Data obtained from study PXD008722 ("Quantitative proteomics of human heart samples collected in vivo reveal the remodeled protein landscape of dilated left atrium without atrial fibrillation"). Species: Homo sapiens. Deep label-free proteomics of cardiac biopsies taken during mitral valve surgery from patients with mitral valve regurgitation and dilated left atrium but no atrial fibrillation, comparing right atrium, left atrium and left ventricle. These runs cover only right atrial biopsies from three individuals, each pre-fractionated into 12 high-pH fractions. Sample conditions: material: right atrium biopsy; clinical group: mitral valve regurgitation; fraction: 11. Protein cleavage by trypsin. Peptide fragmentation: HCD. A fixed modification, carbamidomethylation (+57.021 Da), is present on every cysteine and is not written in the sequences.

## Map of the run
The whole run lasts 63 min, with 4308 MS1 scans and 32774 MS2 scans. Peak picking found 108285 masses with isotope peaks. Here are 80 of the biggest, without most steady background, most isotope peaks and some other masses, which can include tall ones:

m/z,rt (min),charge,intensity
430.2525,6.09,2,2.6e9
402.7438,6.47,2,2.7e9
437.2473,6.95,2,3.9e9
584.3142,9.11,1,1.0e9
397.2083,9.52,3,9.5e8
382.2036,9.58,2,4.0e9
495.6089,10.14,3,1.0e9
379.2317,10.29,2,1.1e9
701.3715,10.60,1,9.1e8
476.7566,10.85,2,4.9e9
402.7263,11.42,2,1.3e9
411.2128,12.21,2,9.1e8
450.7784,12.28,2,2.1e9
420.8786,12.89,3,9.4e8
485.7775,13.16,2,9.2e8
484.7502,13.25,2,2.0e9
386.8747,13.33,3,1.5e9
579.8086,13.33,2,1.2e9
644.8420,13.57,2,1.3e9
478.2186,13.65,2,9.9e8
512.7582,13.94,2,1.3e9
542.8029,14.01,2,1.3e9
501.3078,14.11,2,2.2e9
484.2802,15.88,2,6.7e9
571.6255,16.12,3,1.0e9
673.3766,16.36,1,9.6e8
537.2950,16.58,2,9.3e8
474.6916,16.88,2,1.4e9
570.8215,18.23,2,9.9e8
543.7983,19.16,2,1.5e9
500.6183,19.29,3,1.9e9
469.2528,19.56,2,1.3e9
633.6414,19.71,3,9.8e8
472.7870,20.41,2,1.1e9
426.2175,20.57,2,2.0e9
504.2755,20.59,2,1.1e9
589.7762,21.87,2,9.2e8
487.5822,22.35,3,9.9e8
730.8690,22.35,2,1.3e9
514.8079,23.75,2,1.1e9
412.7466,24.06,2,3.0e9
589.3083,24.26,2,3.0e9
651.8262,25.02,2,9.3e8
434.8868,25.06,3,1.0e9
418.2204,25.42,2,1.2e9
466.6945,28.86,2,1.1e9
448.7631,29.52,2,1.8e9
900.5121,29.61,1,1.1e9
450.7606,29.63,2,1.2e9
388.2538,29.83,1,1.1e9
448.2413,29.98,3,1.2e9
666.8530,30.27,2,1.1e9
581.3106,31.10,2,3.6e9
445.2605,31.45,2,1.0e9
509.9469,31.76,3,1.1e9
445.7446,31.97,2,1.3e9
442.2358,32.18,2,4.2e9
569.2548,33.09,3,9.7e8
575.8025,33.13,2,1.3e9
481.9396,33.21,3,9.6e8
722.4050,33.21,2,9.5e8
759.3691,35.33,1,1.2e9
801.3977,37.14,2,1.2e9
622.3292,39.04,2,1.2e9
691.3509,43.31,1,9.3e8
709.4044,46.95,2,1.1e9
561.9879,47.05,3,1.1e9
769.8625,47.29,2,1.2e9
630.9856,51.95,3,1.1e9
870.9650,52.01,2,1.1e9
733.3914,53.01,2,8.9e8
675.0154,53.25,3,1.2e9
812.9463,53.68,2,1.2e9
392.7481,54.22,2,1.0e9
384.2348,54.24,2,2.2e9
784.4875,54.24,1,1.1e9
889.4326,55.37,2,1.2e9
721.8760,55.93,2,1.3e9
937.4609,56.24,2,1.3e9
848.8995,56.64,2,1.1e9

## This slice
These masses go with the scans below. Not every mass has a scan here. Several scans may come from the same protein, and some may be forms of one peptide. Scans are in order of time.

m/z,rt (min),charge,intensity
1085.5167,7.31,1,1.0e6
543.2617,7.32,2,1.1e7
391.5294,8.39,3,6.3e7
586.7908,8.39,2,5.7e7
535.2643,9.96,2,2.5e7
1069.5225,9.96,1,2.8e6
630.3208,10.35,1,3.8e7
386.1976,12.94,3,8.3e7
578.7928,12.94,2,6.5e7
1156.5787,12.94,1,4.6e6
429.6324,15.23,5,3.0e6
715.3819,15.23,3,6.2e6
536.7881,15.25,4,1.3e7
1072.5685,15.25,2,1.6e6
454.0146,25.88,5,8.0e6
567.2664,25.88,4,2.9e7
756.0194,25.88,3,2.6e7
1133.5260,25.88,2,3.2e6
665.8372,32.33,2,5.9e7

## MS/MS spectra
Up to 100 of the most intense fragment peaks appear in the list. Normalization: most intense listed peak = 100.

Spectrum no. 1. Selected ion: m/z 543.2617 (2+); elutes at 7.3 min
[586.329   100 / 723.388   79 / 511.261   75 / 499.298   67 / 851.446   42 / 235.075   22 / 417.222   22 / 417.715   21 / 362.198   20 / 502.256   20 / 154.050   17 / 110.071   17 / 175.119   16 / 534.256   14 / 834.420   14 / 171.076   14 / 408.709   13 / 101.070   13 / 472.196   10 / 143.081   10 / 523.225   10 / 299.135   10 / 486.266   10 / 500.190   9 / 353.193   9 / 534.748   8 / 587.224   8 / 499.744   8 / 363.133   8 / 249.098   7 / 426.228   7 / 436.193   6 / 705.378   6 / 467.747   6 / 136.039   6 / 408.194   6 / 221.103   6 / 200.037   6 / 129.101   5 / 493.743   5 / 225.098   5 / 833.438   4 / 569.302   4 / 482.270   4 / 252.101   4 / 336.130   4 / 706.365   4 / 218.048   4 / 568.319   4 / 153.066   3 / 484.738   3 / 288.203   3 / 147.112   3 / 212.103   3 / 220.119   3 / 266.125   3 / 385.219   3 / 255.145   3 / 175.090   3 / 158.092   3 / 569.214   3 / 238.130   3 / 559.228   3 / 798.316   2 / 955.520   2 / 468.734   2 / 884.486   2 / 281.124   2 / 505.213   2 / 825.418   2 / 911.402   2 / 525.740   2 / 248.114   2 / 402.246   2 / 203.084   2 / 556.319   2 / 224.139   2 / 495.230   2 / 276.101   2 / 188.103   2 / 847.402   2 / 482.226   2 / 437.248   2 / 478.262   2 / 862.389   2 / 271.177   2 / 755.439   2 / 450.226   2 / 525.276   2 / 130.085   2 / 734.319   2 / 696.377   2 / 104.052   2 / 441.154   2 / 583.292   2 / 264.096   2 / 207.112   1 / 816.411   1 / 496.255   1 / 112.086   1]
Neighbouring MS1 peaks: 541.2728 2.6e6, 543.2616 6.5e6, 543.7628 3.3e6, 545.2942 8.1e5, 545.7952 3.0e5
What each peak is:
y1 175.119
y2 288.203
y3 402.246
y4 499.298
y5 586.329
y6 723.388
y6++ 362.198
y7 851.446
y7++ 426.228
y8++ 499.744
b2 235.075
b3 363.133
b4 500.190
b5 587.224
b7 798.316
b8 911.402
y1-NH3 158.092
y2-NH3 271.177
y3-NH3 385.219
y4-NH3 482.270
y5-H2O 568.319
y5-NH3 569.302
y6-H2O 705.378
y6-NH3 706.365
y6-H2O++ 353.193
y7-H2O 833.438
y7-NH3 834.420
y7-H2O++ 417.222
y7-NH3++ 417.715
y8-CH4SO++ 467.747
b2-CH4SO 171.076
b3-CH4SO 299.135
b4-CH4SO 436.193
b5-CH4SO 523.225
b5-H2O 569.214
b7-CH4SO 734.319
b8-CH4SO 847.402
a4 472.196
a5 559.228
parent-CH4SO++ 511.261
parent-H2O++ 534.256
parent-NH3++ 534.748
int. PN 212.103
int. HS 225.098
int. QH-CO 238.130
int. QH 266.125
int. M[Oxidation]Q 276.101
imm Q 101.070
imm M 104.052
imm H 110.071
imm R-NH3 112.086
Candidates, best first:
* SM[Oxidation]QHSPNLR	secure
From: Nebulette (NEBL, O76041)

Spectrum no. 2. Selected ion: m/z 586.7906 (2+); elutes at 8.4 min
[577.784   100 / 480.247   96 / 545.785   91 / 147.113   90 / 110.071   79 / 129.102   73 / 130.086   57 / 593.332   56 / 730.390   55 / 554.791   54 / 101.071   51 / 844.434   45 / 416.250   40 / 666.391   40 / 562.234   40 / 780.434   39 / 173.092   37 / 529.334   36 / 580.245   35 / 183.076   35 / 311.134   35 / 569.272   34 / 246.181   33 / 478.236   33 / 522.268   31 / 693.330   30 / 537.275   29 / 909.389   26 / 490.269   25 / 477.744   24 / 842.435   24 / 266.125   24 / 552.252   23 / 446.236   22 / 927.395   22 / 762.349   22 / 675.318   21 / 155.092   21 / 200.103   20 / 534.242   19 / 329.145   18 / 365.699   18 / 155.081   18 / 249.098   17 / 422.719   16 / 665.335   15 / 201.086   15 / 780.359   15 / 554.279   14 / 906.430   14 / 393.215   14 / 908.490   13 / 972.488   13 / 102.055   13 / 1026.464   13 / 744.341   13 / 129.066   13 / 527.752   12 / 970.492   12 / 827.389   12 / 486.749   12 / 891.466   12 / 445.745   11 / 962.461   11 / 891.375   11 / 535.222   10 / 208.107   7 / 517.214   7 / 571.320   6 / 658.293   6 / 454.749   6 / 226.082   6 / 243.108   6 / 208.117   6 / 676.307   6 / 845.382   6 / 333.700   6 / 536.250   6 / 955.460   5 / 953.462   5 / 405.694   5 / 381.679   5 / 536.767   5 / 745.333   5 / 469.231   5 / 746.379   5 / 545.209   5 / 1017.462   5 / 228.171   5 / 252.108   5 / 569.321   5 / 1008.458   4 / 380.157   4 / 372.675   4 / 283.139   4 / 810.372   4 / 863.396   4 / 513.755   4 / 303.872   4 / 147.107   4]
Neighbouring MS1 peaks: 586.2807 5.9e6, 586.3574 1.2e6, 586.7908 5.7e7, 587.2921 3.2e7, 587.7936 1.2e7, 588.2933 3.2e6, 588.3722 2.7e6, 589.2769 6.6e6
What each peak is:
y1 147.113
y2 246.181
y3 393.215
y4 480.247
y5 593.332
y6 730.390
y6++ 365.699
y7 844.434
y7++ 422.719
y8 972.488
y8++ 486.749
y9++ 522.268
b2 201.086
b3 329.145
b5 580.245
b6 693.330
b7 780.359
b8 927.395
b9 1026.464
y1-H2O 129.102
y1-NH3 130.086
y2-H2O 228.171
y4-CH4SO 416.250
y5-CH4SO 529.334
y6-CH4SO 666.391
y6-CH4SO++ 333.700
y7-CH4SO 780.434
y8-CH4SO 908.490
y8-NH3 955.460
y8-CH4SO++ 454.749
y8-H2O++ 477.744
y8-NH3++ 478.236
y9-CH4SO++ 490.269
y9-NH3++ 513.755
b2-H2O 183.076
b3-H2O 311.134
b5-H2O 562.234
b6-H2O 675.318
b6-NH3 676.307
b7-H2O 762.349
b7-H2O++ 381.679
b8-CH4SO 863.396
b8-H2O 909.389
b9-CH4SO 962.461
b9-H2O 1008.458
a1 102.055
a2 173.092
a5 552.252
a6 665.335
parent-CH4SO++ 554.791
parent-H2O++ 577.784
int. AQ 200.103
int. QN 243.108
int. NH 252.108
imm Q 101.071
imm H 110.071
Candidates, best first:
* EAQNHISM[Oxidation]VK	secure
From: Nebulette (NEBL, O76041)

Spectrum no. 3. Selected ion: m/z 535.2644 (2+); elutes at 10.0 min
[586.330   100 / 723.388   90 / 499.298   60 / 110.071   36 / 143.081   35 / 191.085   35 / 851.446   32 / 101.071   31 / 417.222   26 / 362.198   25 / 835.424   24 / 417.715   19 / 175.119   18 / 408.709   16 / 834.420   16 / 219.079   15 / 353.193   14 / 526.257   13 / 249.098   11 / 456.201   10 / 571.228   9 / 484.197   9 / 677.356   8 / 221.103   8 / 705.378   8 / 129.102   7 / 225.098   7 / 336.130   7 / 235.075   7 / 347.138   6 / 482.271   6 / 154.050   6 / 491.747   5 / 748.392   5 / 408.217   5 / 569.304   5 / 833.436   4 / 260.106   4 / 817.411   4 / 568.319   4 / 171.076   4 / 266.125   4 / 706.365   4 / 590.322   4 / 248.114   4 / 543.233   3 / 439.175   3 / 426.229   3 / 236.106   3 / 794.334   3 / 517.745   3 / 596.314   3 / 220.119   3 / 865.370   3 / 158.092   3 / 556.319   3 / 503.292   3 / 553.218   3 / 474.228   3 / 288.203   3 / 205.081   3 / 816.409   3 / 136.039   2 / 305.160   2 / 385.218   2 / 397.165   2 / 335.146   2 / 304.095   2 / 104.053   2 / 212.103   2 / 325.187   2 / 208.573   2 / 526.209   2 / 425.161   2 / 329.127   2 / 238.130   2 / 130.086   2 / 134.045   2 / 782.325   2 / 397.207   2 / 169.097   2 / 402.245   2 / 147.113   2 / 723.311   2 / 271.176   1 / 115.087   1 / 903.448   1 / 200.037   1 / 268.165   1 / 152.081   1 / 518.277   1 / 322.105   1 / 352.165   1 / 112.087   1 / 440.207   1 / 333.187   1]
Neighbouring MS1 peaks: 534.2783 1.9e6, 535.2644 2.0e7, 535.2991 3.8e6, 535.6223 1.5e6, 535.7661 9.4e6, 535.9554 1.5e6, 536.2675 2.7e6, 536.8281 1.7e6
Relative to scan 1, this peptide measures about 15.99 Da lighter. The peaks in common include that scan's y2, y3, y4, y5, y6, y6++, y7 and y7++. Shifted by that mass: scan 1's b2 to 219.079, b3 to 347.138, b4 to 484.197, b5 to 571.228, b7 to 782.325.
What each peak is:
y1 175.119
y2 288.203
y3 402.245
y4 499.298
y5 586.330
y6 723.388
y6++ 362.198
y7 851.446
y7++ 426.229
y8++ 491.747
b2 219.079
b3 347.138
b4 484.197
b5 571.228
b7 782.325
y1-NH3 158.092
y2-NH3 271.176
y3-NH3 385.218
y4-NH3 482.271
y5-H2O 568.319
y5-NH3 569.304
y6-H2O 705.378
y6-NH3 706.365
y6-H2O++ 353.193
y7-H2O 833.436
y7-NH3 834.420
y7-H2O++ 417.222
y7-NH3++ 417.715
b3-H2O 329.127
b5-H2O 553.218
a2 191.085
a4 456.201
a5 543.233
parent-H2O++ 526.257
int. PN 212.103
int. HS 225.098
int. QH-CO 238.130
int. MQ 260.106
int. QH 266.125
int. PNL 325.187
int. MQH 397.165
imm Q 101.071
imm M 104.053
imm H 110.071
imm R-NH3 112.087
Candidates, best first:
* SMQHSPNLR	secure
From: Nebulette (NEBL, O76041)

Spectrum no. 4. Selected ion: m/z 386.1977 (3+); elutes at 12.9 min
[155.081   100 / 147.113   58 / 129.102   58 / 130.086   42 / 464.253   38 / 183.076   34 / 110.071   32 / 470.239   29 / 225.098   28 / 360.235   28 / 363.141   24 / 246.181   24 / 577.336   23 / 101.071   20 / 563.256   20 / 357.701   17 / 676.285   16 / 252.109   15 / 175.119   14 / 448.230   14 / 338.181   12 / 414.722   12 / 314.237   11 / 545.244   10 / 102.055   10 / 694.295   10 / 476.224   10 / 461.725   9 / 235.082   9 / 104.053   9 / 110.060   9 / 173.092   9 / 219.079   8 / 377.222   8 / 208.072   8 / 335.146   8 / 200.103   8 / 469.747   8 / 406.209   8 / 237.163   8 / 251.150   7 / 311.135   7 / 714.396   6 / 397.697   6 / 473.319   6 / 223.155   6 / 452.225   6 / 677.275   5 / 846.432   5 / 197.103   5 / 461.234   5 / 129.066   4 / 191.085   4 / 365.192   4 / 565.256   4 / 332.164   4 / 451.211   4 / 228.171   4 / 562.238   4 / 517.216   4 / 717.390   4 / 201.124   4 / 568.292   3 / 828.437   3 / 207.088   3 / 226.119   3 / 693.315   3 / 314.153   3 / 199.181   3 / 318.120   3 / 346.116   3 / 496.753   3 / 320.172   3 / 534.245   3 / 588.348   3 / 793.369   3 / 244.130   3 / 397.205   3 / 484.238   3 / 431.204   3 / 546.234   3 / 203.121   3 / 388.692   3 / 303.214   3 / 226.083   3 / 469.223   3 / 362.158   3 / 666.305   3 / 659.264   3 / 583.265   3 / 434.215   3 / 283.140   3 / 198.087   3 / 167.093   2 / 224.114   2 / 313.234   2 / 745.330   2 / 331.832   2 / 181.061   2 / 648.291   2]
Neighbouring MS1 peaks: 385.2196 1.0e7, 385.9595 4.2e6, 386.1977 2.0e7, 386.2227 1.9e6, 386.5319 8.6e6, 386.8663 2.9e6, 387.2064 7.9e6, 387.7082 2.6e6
Against scan 2, this peptide measures about 16.00 Da lighter. Shared peaks include scan 2's y1 and y2. Moved by the same mass, divided by the ion's charge: that scan's y3 to 377.222, y4 to 464.253, y5 to 577.336, y6 to 714.396, y6++ to 357.701.
What each peak is:
y1 147.113
y2 246.181
y3 377.222
y4 464.253
y5 577.336
y6 714.396
y6++ 357.701
y7 828.437
y7++ 414.722
y1-H2O 129.102
y1-NH3 130.086
y2-H2O 228.171
y4-NH3++ 224.114
y7-NH3++ 406.209
y8-H2O++ 469.747
y8-NH3++ 470.239
b2-H2O 183.076
b3-H2O 311.135
b5-H2O 562.238
a1 102.055
a2 173.092
int. ISM-H2O 314.153
int. HIS-H2O 320.172
int. ISM 332.164
int. HIS 338.181
int. NHI 365.192
int. NHIS 452.225
int. HISM 469.223
imm Q 101.071
imm M 104.053
imm H 110.071
Candidates, best first:
* EAQNHISMVK	secure
From: Nebulette (NEBL, O76041)

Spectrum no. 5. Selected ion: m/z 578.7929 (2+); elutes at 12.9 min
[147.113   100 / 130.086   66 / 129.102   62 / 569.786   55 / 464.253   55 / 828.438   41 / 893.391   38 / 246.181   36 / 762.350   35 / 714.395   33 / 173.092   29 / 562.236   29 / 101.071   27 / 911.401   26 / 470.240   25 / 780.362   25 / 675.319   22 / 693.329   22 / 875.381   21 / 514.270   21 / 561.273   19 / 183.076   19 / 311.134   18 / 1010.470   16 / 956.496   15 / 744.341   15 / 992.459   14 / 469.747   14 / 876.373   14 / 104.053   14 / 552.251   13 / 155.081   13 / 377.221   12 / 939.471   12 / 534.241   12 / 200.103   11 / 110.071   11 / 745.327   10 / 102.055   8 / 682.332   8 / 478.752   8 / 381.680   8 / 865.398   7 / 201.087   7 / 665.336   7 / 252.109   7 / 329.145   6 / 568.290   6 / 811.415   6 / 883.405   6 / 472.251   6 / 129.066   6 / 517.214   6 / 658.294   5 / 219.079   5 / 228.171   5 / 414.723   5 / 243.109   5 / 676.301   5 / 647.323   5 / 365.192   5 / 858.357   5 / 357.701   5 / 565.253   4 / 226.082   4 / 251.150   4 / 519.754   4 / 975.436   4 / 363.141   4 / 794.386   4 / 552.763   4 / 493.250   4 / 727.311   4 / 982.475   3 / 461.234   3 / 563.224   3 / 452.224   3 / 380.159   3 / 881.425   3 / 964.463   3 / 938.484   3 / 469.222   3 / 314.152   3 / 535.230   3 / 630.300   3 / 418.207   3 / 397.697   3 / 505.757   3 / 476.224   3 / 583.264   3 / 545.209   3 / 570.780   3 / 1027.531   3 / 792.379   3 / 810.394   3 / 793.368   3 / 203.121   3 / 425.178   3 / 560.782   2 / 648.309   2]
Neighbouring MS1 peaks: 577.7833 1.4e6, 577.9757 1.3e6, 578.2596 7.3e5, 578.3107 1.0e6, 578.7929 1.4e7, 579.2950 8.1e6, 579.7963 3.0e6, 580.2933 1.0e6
Same neutral mass as scan 4, at another charge and at about the same time. The peaks in common include scan 4's y1, y2, y3, y4, y6, y6++, y7 and y7++.
What each peak is:
y1 147.113
y2 246.181
y3 377.221
y4 464.253
y6 714.395
y6++ 357.701
y7 828.438
y7++ 414.723
y8 956.496
y8++ 478.752
y9 1027.531
y9++ 514.270
b2 201.087
b3 329.145
b6 693.329
b7 780.362
b8 911.401
b9 1010.470
y1-H2O 129.102
y1-NH3 130.086
y2-H2O 228.171
y7-NH3 811.415
y8-H2O 938.484
y8-NH3 939.471
y8-H2O++ 469.747
y8-NH3++ 470.240
y9-NH3++ 505.757
b2-H2O 183.076
b3-H2O 311.134
b4-H2O 425.178
b5-H2O 562.236
b5-NH3 563.224
b6-H2O 675.319
b6-NH3 676.301
b7-H2O 762.350
b7-H2O++ 381.680
b8-H2O 893.391
b9-H2O 992.459
a1 102.055
a2 173.092
a6 665.336
a8 883.405
a9 982.475
parent-H2O++ 569.786
int. AQ 200.103
int. SM 219.079
int. QN 243.109
int. HI 251.150
int. NH 252.109
int. NHI 365.192
int. NHIS 452.224
int. HISM 469.222
int. QNHI 493.250
imm Q 101.071
imm M 104.053
imm H 110.071
Candidates, best first:
* EAQNHISMVK	secure
From: Nebulette (NEBL, O76041)

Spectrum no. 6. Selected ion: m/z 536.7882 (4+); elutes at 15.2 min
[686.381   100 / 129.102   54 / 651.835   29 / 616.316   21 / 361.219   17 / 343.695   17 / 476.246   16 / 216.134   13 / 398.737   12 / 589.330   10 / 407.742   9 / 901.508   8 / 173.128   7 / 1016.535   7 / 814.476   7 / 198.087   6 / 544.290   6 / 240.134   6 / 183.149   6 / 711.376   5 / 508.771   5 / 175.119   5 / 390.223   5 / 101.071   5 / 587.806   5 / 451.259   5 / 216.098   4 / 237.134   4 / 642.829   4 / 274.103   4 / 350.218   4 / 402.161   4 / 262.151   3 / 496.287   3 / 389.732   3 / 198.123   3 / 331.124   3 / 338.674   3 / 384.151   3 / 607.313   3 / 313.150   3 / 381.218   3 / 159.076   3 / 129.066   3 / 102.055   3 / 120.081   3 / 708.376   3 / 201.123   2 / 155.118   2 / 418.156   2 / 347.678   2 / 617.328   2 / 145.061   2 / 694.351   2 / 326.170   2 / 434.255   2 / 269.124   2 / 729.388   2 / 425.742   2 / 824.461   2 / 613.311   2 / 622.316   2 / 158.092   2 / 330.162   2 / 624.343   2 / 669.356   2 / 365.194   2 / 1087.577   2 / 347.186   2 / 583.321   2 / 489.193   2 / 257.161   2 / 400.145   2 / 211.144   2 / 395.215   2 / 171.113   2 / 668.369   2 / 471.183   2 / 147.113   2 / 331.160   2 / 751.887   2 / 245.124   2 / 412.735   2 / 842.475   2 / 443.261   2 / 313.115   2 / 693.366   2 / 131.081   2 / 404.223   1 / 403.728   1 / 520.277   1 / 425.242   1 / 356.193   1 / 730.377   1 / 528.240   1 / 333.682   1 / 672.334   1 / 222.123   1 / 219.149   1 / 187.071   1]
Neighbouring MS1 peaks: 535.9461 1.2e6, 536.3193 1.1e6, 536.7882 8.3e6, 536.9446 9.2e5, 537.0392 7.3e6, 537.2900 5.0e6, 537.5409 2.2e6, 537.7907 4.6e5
What each peak is:
y1 175.119
y2 262.151
y3 361.219
y4 476.246
y5 589.330
y6 686.381
y6++ 343.695
y7 814.476
y7++ 407.742
y8 901.508
y8++ 451.259
y9 1016.535
y9++ 508.771
y10 1087.577
y10++ 544.290
y11++ 587.806
y12++ 616.316
y13++ 651.835
y14++ 708.376
y15++ 751.887
b6 729.388
b6++ 365.194
b7 842.475
b12++ 622.316
y1-NH3 158.092
y2-NH3 245.124
y6-H2O 668.369
y6-NH3 669.356
y7-H2O++ 398.737
y12-H2O++ 607.313
y13-H2O++ 642.829
b2-H2O 240.134
b4-H2O 496.287
b5-H2O 624.343
b6-H2O 711.376
b6-H2O++ 356.193
b7-H2O 824.461
b7-H2O++ 412.735
b10-H2O++ 520.277
b12-H2O++ 613.311
a1 102.055
int. AG 129.066
int. SA-CO 131.081
int. GS 145.061
int. SA 159.076
int. SI-CO 173.128
int. PI-CO 183.149
int. AD 187.071
int. QS-H2O 198.087
int. SK-H2O 198.123
int. SI 201.123
int. PI 211.144
int. QS 216.098
int. SK 216.134
int. KQ 257.161
int. SAD 274.103
int. DSK-H2O 313.150
int. PID 326.170
int. GSAD 331.124
int. DSK 331.160
int. PIDV 425.242
imm Q 101.071
Candidates, best first:
* EKKQQSIAGSADSKPIDVSR	secure
From: Aminoacyl tRNA synthase complex-interacting multifunctional protein 1 (AIMP1, Q12904)

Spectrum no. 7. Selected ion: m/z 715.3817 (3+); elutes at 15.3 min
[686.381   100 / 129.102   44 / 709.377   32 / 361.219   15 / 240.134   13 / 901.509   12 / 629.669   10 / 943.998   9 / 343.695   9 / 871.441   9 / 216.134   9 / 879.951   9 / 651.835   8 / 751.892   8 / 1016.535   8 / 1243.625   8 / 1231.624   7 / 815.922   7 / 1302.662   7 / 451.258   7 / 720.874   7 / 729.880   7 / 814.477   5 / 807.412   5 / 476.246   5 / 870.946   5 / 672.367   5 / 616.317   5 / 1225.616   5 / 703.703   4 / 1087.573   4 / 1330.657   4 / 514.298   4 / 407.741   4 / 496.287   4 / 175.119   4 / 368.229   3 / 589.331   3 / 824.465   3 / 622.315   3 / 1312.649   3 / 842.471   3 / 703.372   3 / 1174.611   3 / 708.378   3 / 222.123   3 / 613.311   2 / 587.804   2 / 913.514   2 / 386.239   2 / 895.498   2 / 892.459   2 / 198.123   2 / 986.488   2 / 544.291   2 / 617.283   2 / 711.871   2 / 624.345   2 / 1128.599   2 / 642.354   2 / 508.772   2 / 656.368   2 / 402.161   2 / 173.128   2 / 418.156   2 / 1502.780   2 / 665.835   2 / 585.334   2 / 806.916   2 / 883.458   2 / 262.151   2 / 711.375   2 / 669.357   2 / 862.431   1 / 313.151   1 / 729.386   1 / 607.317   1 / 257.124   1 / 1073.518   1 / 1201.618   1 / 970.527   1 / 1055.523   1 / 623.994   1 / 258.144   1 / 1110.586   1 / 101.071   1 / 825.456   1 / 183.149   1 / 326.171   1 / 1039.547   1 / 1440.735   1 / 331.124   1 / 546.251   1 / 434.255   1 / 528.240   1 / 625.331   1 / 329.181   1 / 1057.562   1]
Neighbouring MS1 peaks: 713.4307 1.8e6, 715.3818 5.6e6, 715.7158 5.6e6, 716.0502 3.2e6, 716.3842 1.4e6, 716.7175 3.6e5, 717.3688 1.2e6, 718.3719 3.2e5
The same neutral mass as scan 6, in a different charge state and at about the same time. Recurring here: scan 6's y9++, y10, y10++, y11++, y12++, y13++, y14++ and y15++.
What each peak is:
y1 175.119
y2 262.151
y3 361.219
y4 476.246
y5 589.331
y6 686.381
y6++ 343.695
y7 814.477
y7++ 407.741
y8 901.509
y8++ 451.258
y9 1016.535
y9++ 508.772
y10 1087.573
y10++ 544.291
y11 1174.611
y11++ 587.804
y12 1231.624
y12++ 616.317
y13 1302.662
y13++ 651.835
y14++ 708.378
y15 1502.780
y15++ 751.892
y16++ 815.922
y17++ 879.951
y18++ 943.998
y18+++ 629.669
y19+++ 672.367
b2 258.144
b3 386.239
b4 514.298
b5 642.354
b6 729.386
b7 842.471
b8 913.514
b9 970.527
b10 1057.562
b11 1128.599
b12 1243.625
b12++ 622.315
b13 1330.657
b13++ 665.835
b14++ 729.880
b17++ 892.459
y6-NH3 669.357
y12-H2O++ 607.317
y16-H2O++ 806.916
y16-NH3++ 807.412
y17-H2O++ 870.946
y17-NH3++ 871.441
b2-H2O 240.134
b3-H2O 368.229
b4-H2O 496.287
b5-H2O 624.345
b5-NH3 625.331
b6-H2O 711.375
b7-H2O 824.465
b8-H2O 895.498
b10-H2O 1039.547
b11-H2O 1110.586
b12-H2O 1225.616
b12-H2O++ 613.311
b13-H2O 1312.649
b14-H2O 1440.735
b14-H2O++ 720.874
b17-H2O++ 883.458
parent-H2O+++ 709.377
int. SK-H2O 198.123
int. SK 216.134
int. QQ 257.124
int. PID 326.171
int. QSI 329.181
int. GSAD 331.124
imm Q 101.071
Candidates, best first:
* EKKQQSIAGSADSKPIDVSR	secure
From: Aminoacyl tRNA synthase complex-interacting multifunctional protein 1 (AIMP1, Q12904)

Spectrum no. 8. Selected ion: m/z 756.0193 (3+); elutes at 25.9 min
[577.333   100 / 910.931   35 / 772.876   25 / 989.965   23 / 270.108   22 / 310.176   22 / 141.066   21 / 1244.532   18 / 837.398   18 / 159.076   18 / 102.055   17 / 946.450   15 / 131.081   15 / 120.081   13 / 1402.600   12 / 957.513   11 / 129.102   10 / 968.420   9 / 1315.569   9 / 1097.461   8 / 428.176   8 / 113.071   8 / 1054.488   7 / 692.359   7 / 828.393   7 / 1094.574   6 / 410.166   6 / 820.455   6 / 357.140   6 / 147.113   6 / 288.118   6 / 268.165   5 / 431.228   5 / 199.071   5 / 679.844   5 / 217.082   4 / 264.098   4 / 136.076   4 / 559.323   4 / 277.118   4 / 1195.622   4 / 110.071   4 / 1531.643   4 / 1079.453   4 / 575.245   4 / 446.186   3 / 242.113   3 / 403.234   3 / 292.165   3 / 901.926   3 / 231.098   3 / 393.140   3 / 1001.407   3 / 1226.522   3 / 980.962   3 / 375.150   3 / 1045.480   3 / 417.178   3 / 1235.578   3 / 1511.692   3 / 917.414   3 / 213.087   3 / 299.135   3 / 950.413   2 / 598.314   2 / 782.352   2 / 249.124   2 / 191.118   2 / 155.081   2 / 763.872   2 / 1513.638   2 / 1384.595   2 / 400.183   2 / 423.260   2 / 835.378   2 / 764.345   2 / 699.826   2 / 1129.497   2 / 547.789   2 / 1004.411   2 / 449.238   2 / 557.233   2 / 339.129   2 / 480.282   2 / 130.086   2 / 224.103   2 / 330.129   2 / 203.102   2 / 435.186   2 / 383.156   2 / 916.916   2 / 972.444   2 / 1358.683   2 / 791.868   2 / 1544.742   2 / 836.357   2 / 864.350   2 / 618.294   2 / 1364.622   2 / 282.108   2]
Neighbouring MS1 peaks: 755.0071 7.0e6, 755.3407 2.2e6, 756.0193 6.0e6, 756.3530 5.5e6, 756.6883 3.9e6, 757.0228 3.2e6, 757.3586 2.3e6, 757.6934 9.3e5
What each peak is:
y1 147.113
y2 310.176
y3 423.260
y4 480.282
y5 577.333
y6 692.359
y7 820.455
y8 957.513
y9 1094.574
y9++ 547.789
y10 1195.622
y10++ 598.314
y11 1358.683
y11++ 679.844
y13 1544.742
y13++ 772.876
y14++ 837.398
y15++ 910.931
y16++ 946.450
y17++ 989.965
y18++ 1054.488
b2 159.076
b3 288.118
b4 375.150
b5 446.186
y1-H2O 129.102
y1-NH3 130.086
y2-H2O 292.165
y13-H2O++ 763.872
y14-H2O++ 828.393
y15-H2O++ 901.926
y17-H2O++ 980.962
y18-H2O++ 1045.480
b2-H2O 141.066
b3-H2O 270.108
b4-H2O 357.140
b5-H2O 428.176
b6-H2O 575.245
b15-H2O++ 836.357
a2 131.081
int. PG 155.081
int. ES-H2O 199.071
int. TE-CO 203.102
int. DP 213.087
int. ES 217.082
int. TE 231.098
int. FE-CO 249.124
int. PGI 268.165
int. FE 277.118
int. PGIY 431.228
int. ESAF 435.186
imm E 102.055
imm H 110.071
imm F 120.081
imm Y 136.076
Candidates, best first:
* GTESAFEGEYTHHKDPGIYK	secure
From: Methionine-R-sulfoxide reductase B3 (MSRB3, Q8IXL7)

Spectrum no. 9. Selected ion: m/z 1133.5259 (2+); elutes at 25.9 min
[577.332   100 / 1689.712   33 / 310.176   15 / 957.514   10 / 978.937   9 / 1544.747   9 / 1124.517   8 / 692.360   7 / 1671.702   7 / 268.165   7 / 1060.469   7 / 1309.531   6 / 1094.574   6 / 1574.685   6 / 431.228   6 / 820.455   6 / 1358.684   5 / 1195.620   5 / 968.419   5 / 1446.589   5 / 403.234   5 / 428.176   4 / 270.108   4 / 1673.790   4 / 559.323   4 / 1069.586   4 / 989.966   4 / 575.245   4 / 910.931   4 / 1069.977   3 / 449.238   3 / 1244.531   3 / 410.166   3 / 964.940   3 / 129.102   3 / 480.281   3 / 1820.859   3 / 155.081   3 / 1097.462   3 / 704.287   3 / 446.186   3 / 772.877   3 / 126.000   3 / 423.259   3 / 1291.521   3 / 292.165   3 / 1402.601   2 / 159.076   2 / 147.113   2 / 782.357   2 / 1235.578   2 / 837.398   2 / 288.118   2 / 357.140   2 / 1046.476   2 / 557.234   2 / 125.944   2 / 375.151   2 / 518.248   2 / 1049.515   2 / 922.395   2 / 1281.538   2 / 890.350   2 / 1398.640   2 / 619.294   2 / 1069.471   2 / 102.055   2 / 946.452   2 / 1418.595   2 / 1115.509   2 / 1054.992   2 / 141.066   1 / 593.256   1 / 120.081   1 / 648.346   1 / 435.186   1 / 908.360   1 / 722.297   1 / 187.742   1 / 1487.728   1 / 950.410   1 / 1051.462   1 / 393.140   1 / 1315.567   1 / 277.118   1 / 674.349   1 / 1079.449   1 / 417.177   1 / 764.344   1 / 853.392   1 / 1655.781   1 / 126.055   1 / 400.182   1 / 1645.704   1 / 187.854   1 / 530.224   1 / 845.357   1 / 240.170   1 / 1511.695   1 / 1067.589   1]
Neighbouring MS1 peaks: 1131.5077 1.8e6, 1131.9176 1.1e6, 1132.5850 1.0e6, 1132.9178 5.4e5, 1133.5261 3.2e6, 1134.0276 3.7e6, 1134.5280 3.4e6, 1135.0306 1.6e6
Same neutral mass as scan 8, at another charge and at about the same time. Recurring here: scan 8's y10, y11, y13, y13++, y14++, y15++, y16++ and y17++.
What each peak is:
y1 147.113
y2 310.176
y3 423.259
y4 480.281
y5 577.332
y6 692.360
y7 820.455
y8 957.514
y9 1094.574
y10 1195.620
y11 1358.684
y12 1487.728
y13 1544.747
y13++ 772.877
y14 1673.790
y14++ 837.398
y15 1820.859
y15++ 910.931
y16++ 946.452
y17++ 989.966
b2 159.076
b3 288.118
b4 375.151
b5 446.186
b6 593.256
b7 722.297
b9 908.360
b12 1309.531
b13 1446.589
b14 1574.685
b15 1689.712
b15++ 845.357
b17++ 922.395
b18++ 978.937
b19++ 1060.469
y1-H2O 129.102
y2-H2O 292.165
y6-H2O 674.349
y14-H2O 1655.781
b2-H2O 141.066
b3-H2O 270.108
b4-H2O 357.140
b5-H2O 428.176
b6-H2O 575.245
b7-H2O 704.287
b9-H2O 890.350
b12-H2O 1291.521
b15-H2O 1671.702
b19-H2O++ 1051.462
a12 1281.538
a13 1418.595
parent-H2O++ 1124.517
int. PG 155.081
int. PGI 268.165
int. FE 277.118
int. PGIY 431.228
int. ESAF 435.186
int. HHKD 518.248
imm E 102.055
imm F 120.081
Candidates, best first:
* GTESAFEGEYTHHKDPGIYK	secure
From: Methionine-R-sulfoxide reductase B3 (MSRB3, Q8IXL7)

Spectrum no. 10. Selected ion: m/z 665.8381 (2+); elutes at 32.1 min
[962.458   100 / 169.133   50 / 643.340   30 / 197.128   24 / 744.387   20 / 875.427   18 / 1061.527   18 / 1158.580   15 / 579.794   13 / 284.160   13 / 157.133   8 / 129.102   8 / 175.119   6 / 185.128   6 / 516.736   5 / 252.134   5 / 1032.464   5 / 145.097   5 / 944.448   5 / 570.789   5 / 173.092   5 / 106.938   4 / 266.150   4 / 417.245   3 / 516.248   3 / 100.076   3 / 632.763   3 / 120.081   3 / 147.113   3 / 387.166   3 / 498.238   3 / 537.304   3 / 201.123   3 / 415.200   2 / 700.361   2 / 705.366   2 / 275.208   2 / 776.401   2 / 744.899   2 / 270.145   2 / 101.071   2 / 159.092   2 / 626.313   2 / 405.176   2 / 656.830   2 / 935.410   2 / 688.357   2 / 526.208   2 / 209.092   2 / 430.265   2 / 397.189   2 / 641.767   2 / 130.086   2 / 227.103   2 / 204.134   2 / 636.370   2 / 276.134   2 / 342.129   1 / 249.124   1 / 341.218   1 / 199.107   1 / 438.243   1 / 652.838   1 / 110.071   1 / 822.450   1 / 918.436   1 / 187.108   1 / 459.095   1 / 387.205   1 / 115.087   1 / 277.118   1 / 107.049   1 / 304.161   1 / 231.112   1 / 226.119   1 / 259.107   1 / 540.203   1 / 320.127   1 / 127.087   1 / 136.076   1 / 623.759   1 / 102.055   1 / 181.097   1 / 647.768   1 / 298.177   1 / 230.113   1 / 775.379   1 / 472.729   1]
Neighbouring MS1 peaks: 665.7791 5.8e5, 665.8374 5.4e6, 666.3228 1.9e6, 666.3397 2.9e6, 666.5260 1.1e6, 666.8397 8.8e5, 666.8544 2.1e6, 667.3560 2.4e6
What each peak is:
y1 175.119
y2 304.161
y3 417.245
y5 643.340
y6 744.387
y7 875.427
y8 962.458
y9 1061.527
y10 1158.580
y10++ 579.794
b2 173.092
b3 270.145
y5-NH3 626.313
y8-H2O 944.448
y8-H2O++ 472.729
y10-H2O++ 570.789
b3-H2O 252.134
a2 145.097
parent-H2O++ 656.830
int. PV-CO 169.133
int. TP-H2O 181.097
int. VS 187.108
int. PV 197.128
int. TP 199.107
int. PE-H2O 209.092
int. PE 227.103
int. PVS-H2O 266.150
int. PVS 284.160
int. TPV 298.177
int. SMT 320.127
int. PVSM 415.200
int. PVSMT 516.248
imm E 102.055
Candidates, best first:
* ATPVSMTPEIER	secure
From: Nebulette (NEBL, O76041)

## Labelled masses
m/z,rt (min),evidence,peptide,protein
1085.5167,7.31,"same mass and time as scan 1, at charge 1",SM[Oxidation]QHSPNLR,NEBL
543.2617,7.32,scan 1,SM[Oxidation]QHSPNLR,NEBL
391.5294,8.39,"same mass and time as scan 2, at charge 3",EAQNHISM[Oxidation]VK,NEBL
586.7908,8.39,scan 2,EAQNHISM[Oxidation]VK,NEBL
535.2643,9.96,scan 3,SMQHSPNLR,NEBL
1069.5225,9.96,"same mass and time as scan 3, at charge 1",SMQHSPNLR,NEBL
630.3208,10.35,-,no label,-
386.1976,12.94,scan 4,EAQNHISMVK,NEBL
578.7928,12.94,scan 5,EAQNHISMVK,NEBL
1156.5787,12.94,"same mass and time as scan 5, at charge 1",EAQNHISMVK,NEBL
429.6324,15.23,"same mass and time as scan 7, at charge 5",EKKQQSIAGSADSKPIDVSR,AIMP1
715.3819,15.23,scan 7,EKKQQSIAGSADSKPIDVSR,AIMP1
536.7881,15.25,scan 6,EKKQQSIAGSADSKPIDVSR,AIMP1
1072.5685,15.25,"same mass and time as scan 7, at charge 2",EKKQQSIAGSADSKPIDVSR,AIMP1
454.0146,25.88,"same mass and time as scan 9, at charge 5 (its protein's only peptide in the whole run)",GTESAFEGEYTHHKDPGIYK,MSRB3 (rests on one peptide)
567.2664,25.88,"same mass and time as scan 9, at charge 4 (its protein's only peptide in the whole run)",GTESAFEGEYTHHKDPGIYK,MSRB3 (rests on one peptide)
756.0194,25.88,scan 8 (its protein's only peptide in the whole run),GTESAFEGEYTHHKDPGIYK,MSRB3 (rests on one peptide)
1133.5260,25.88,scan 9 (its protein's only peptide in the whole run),GTESAFEGEYTHHKDPGIYK,MSRB3 (rests on one peptide)
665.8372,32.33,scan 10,ATPVSMTPEIER,NEBL

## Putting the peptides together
- Scans 1, 2, 3, 4, 5 and 10: 3 peptides of Nebulette (NEBL, O76041). These scans cover residues 664-675, 775-784 and 949-957 of its 1014 residues.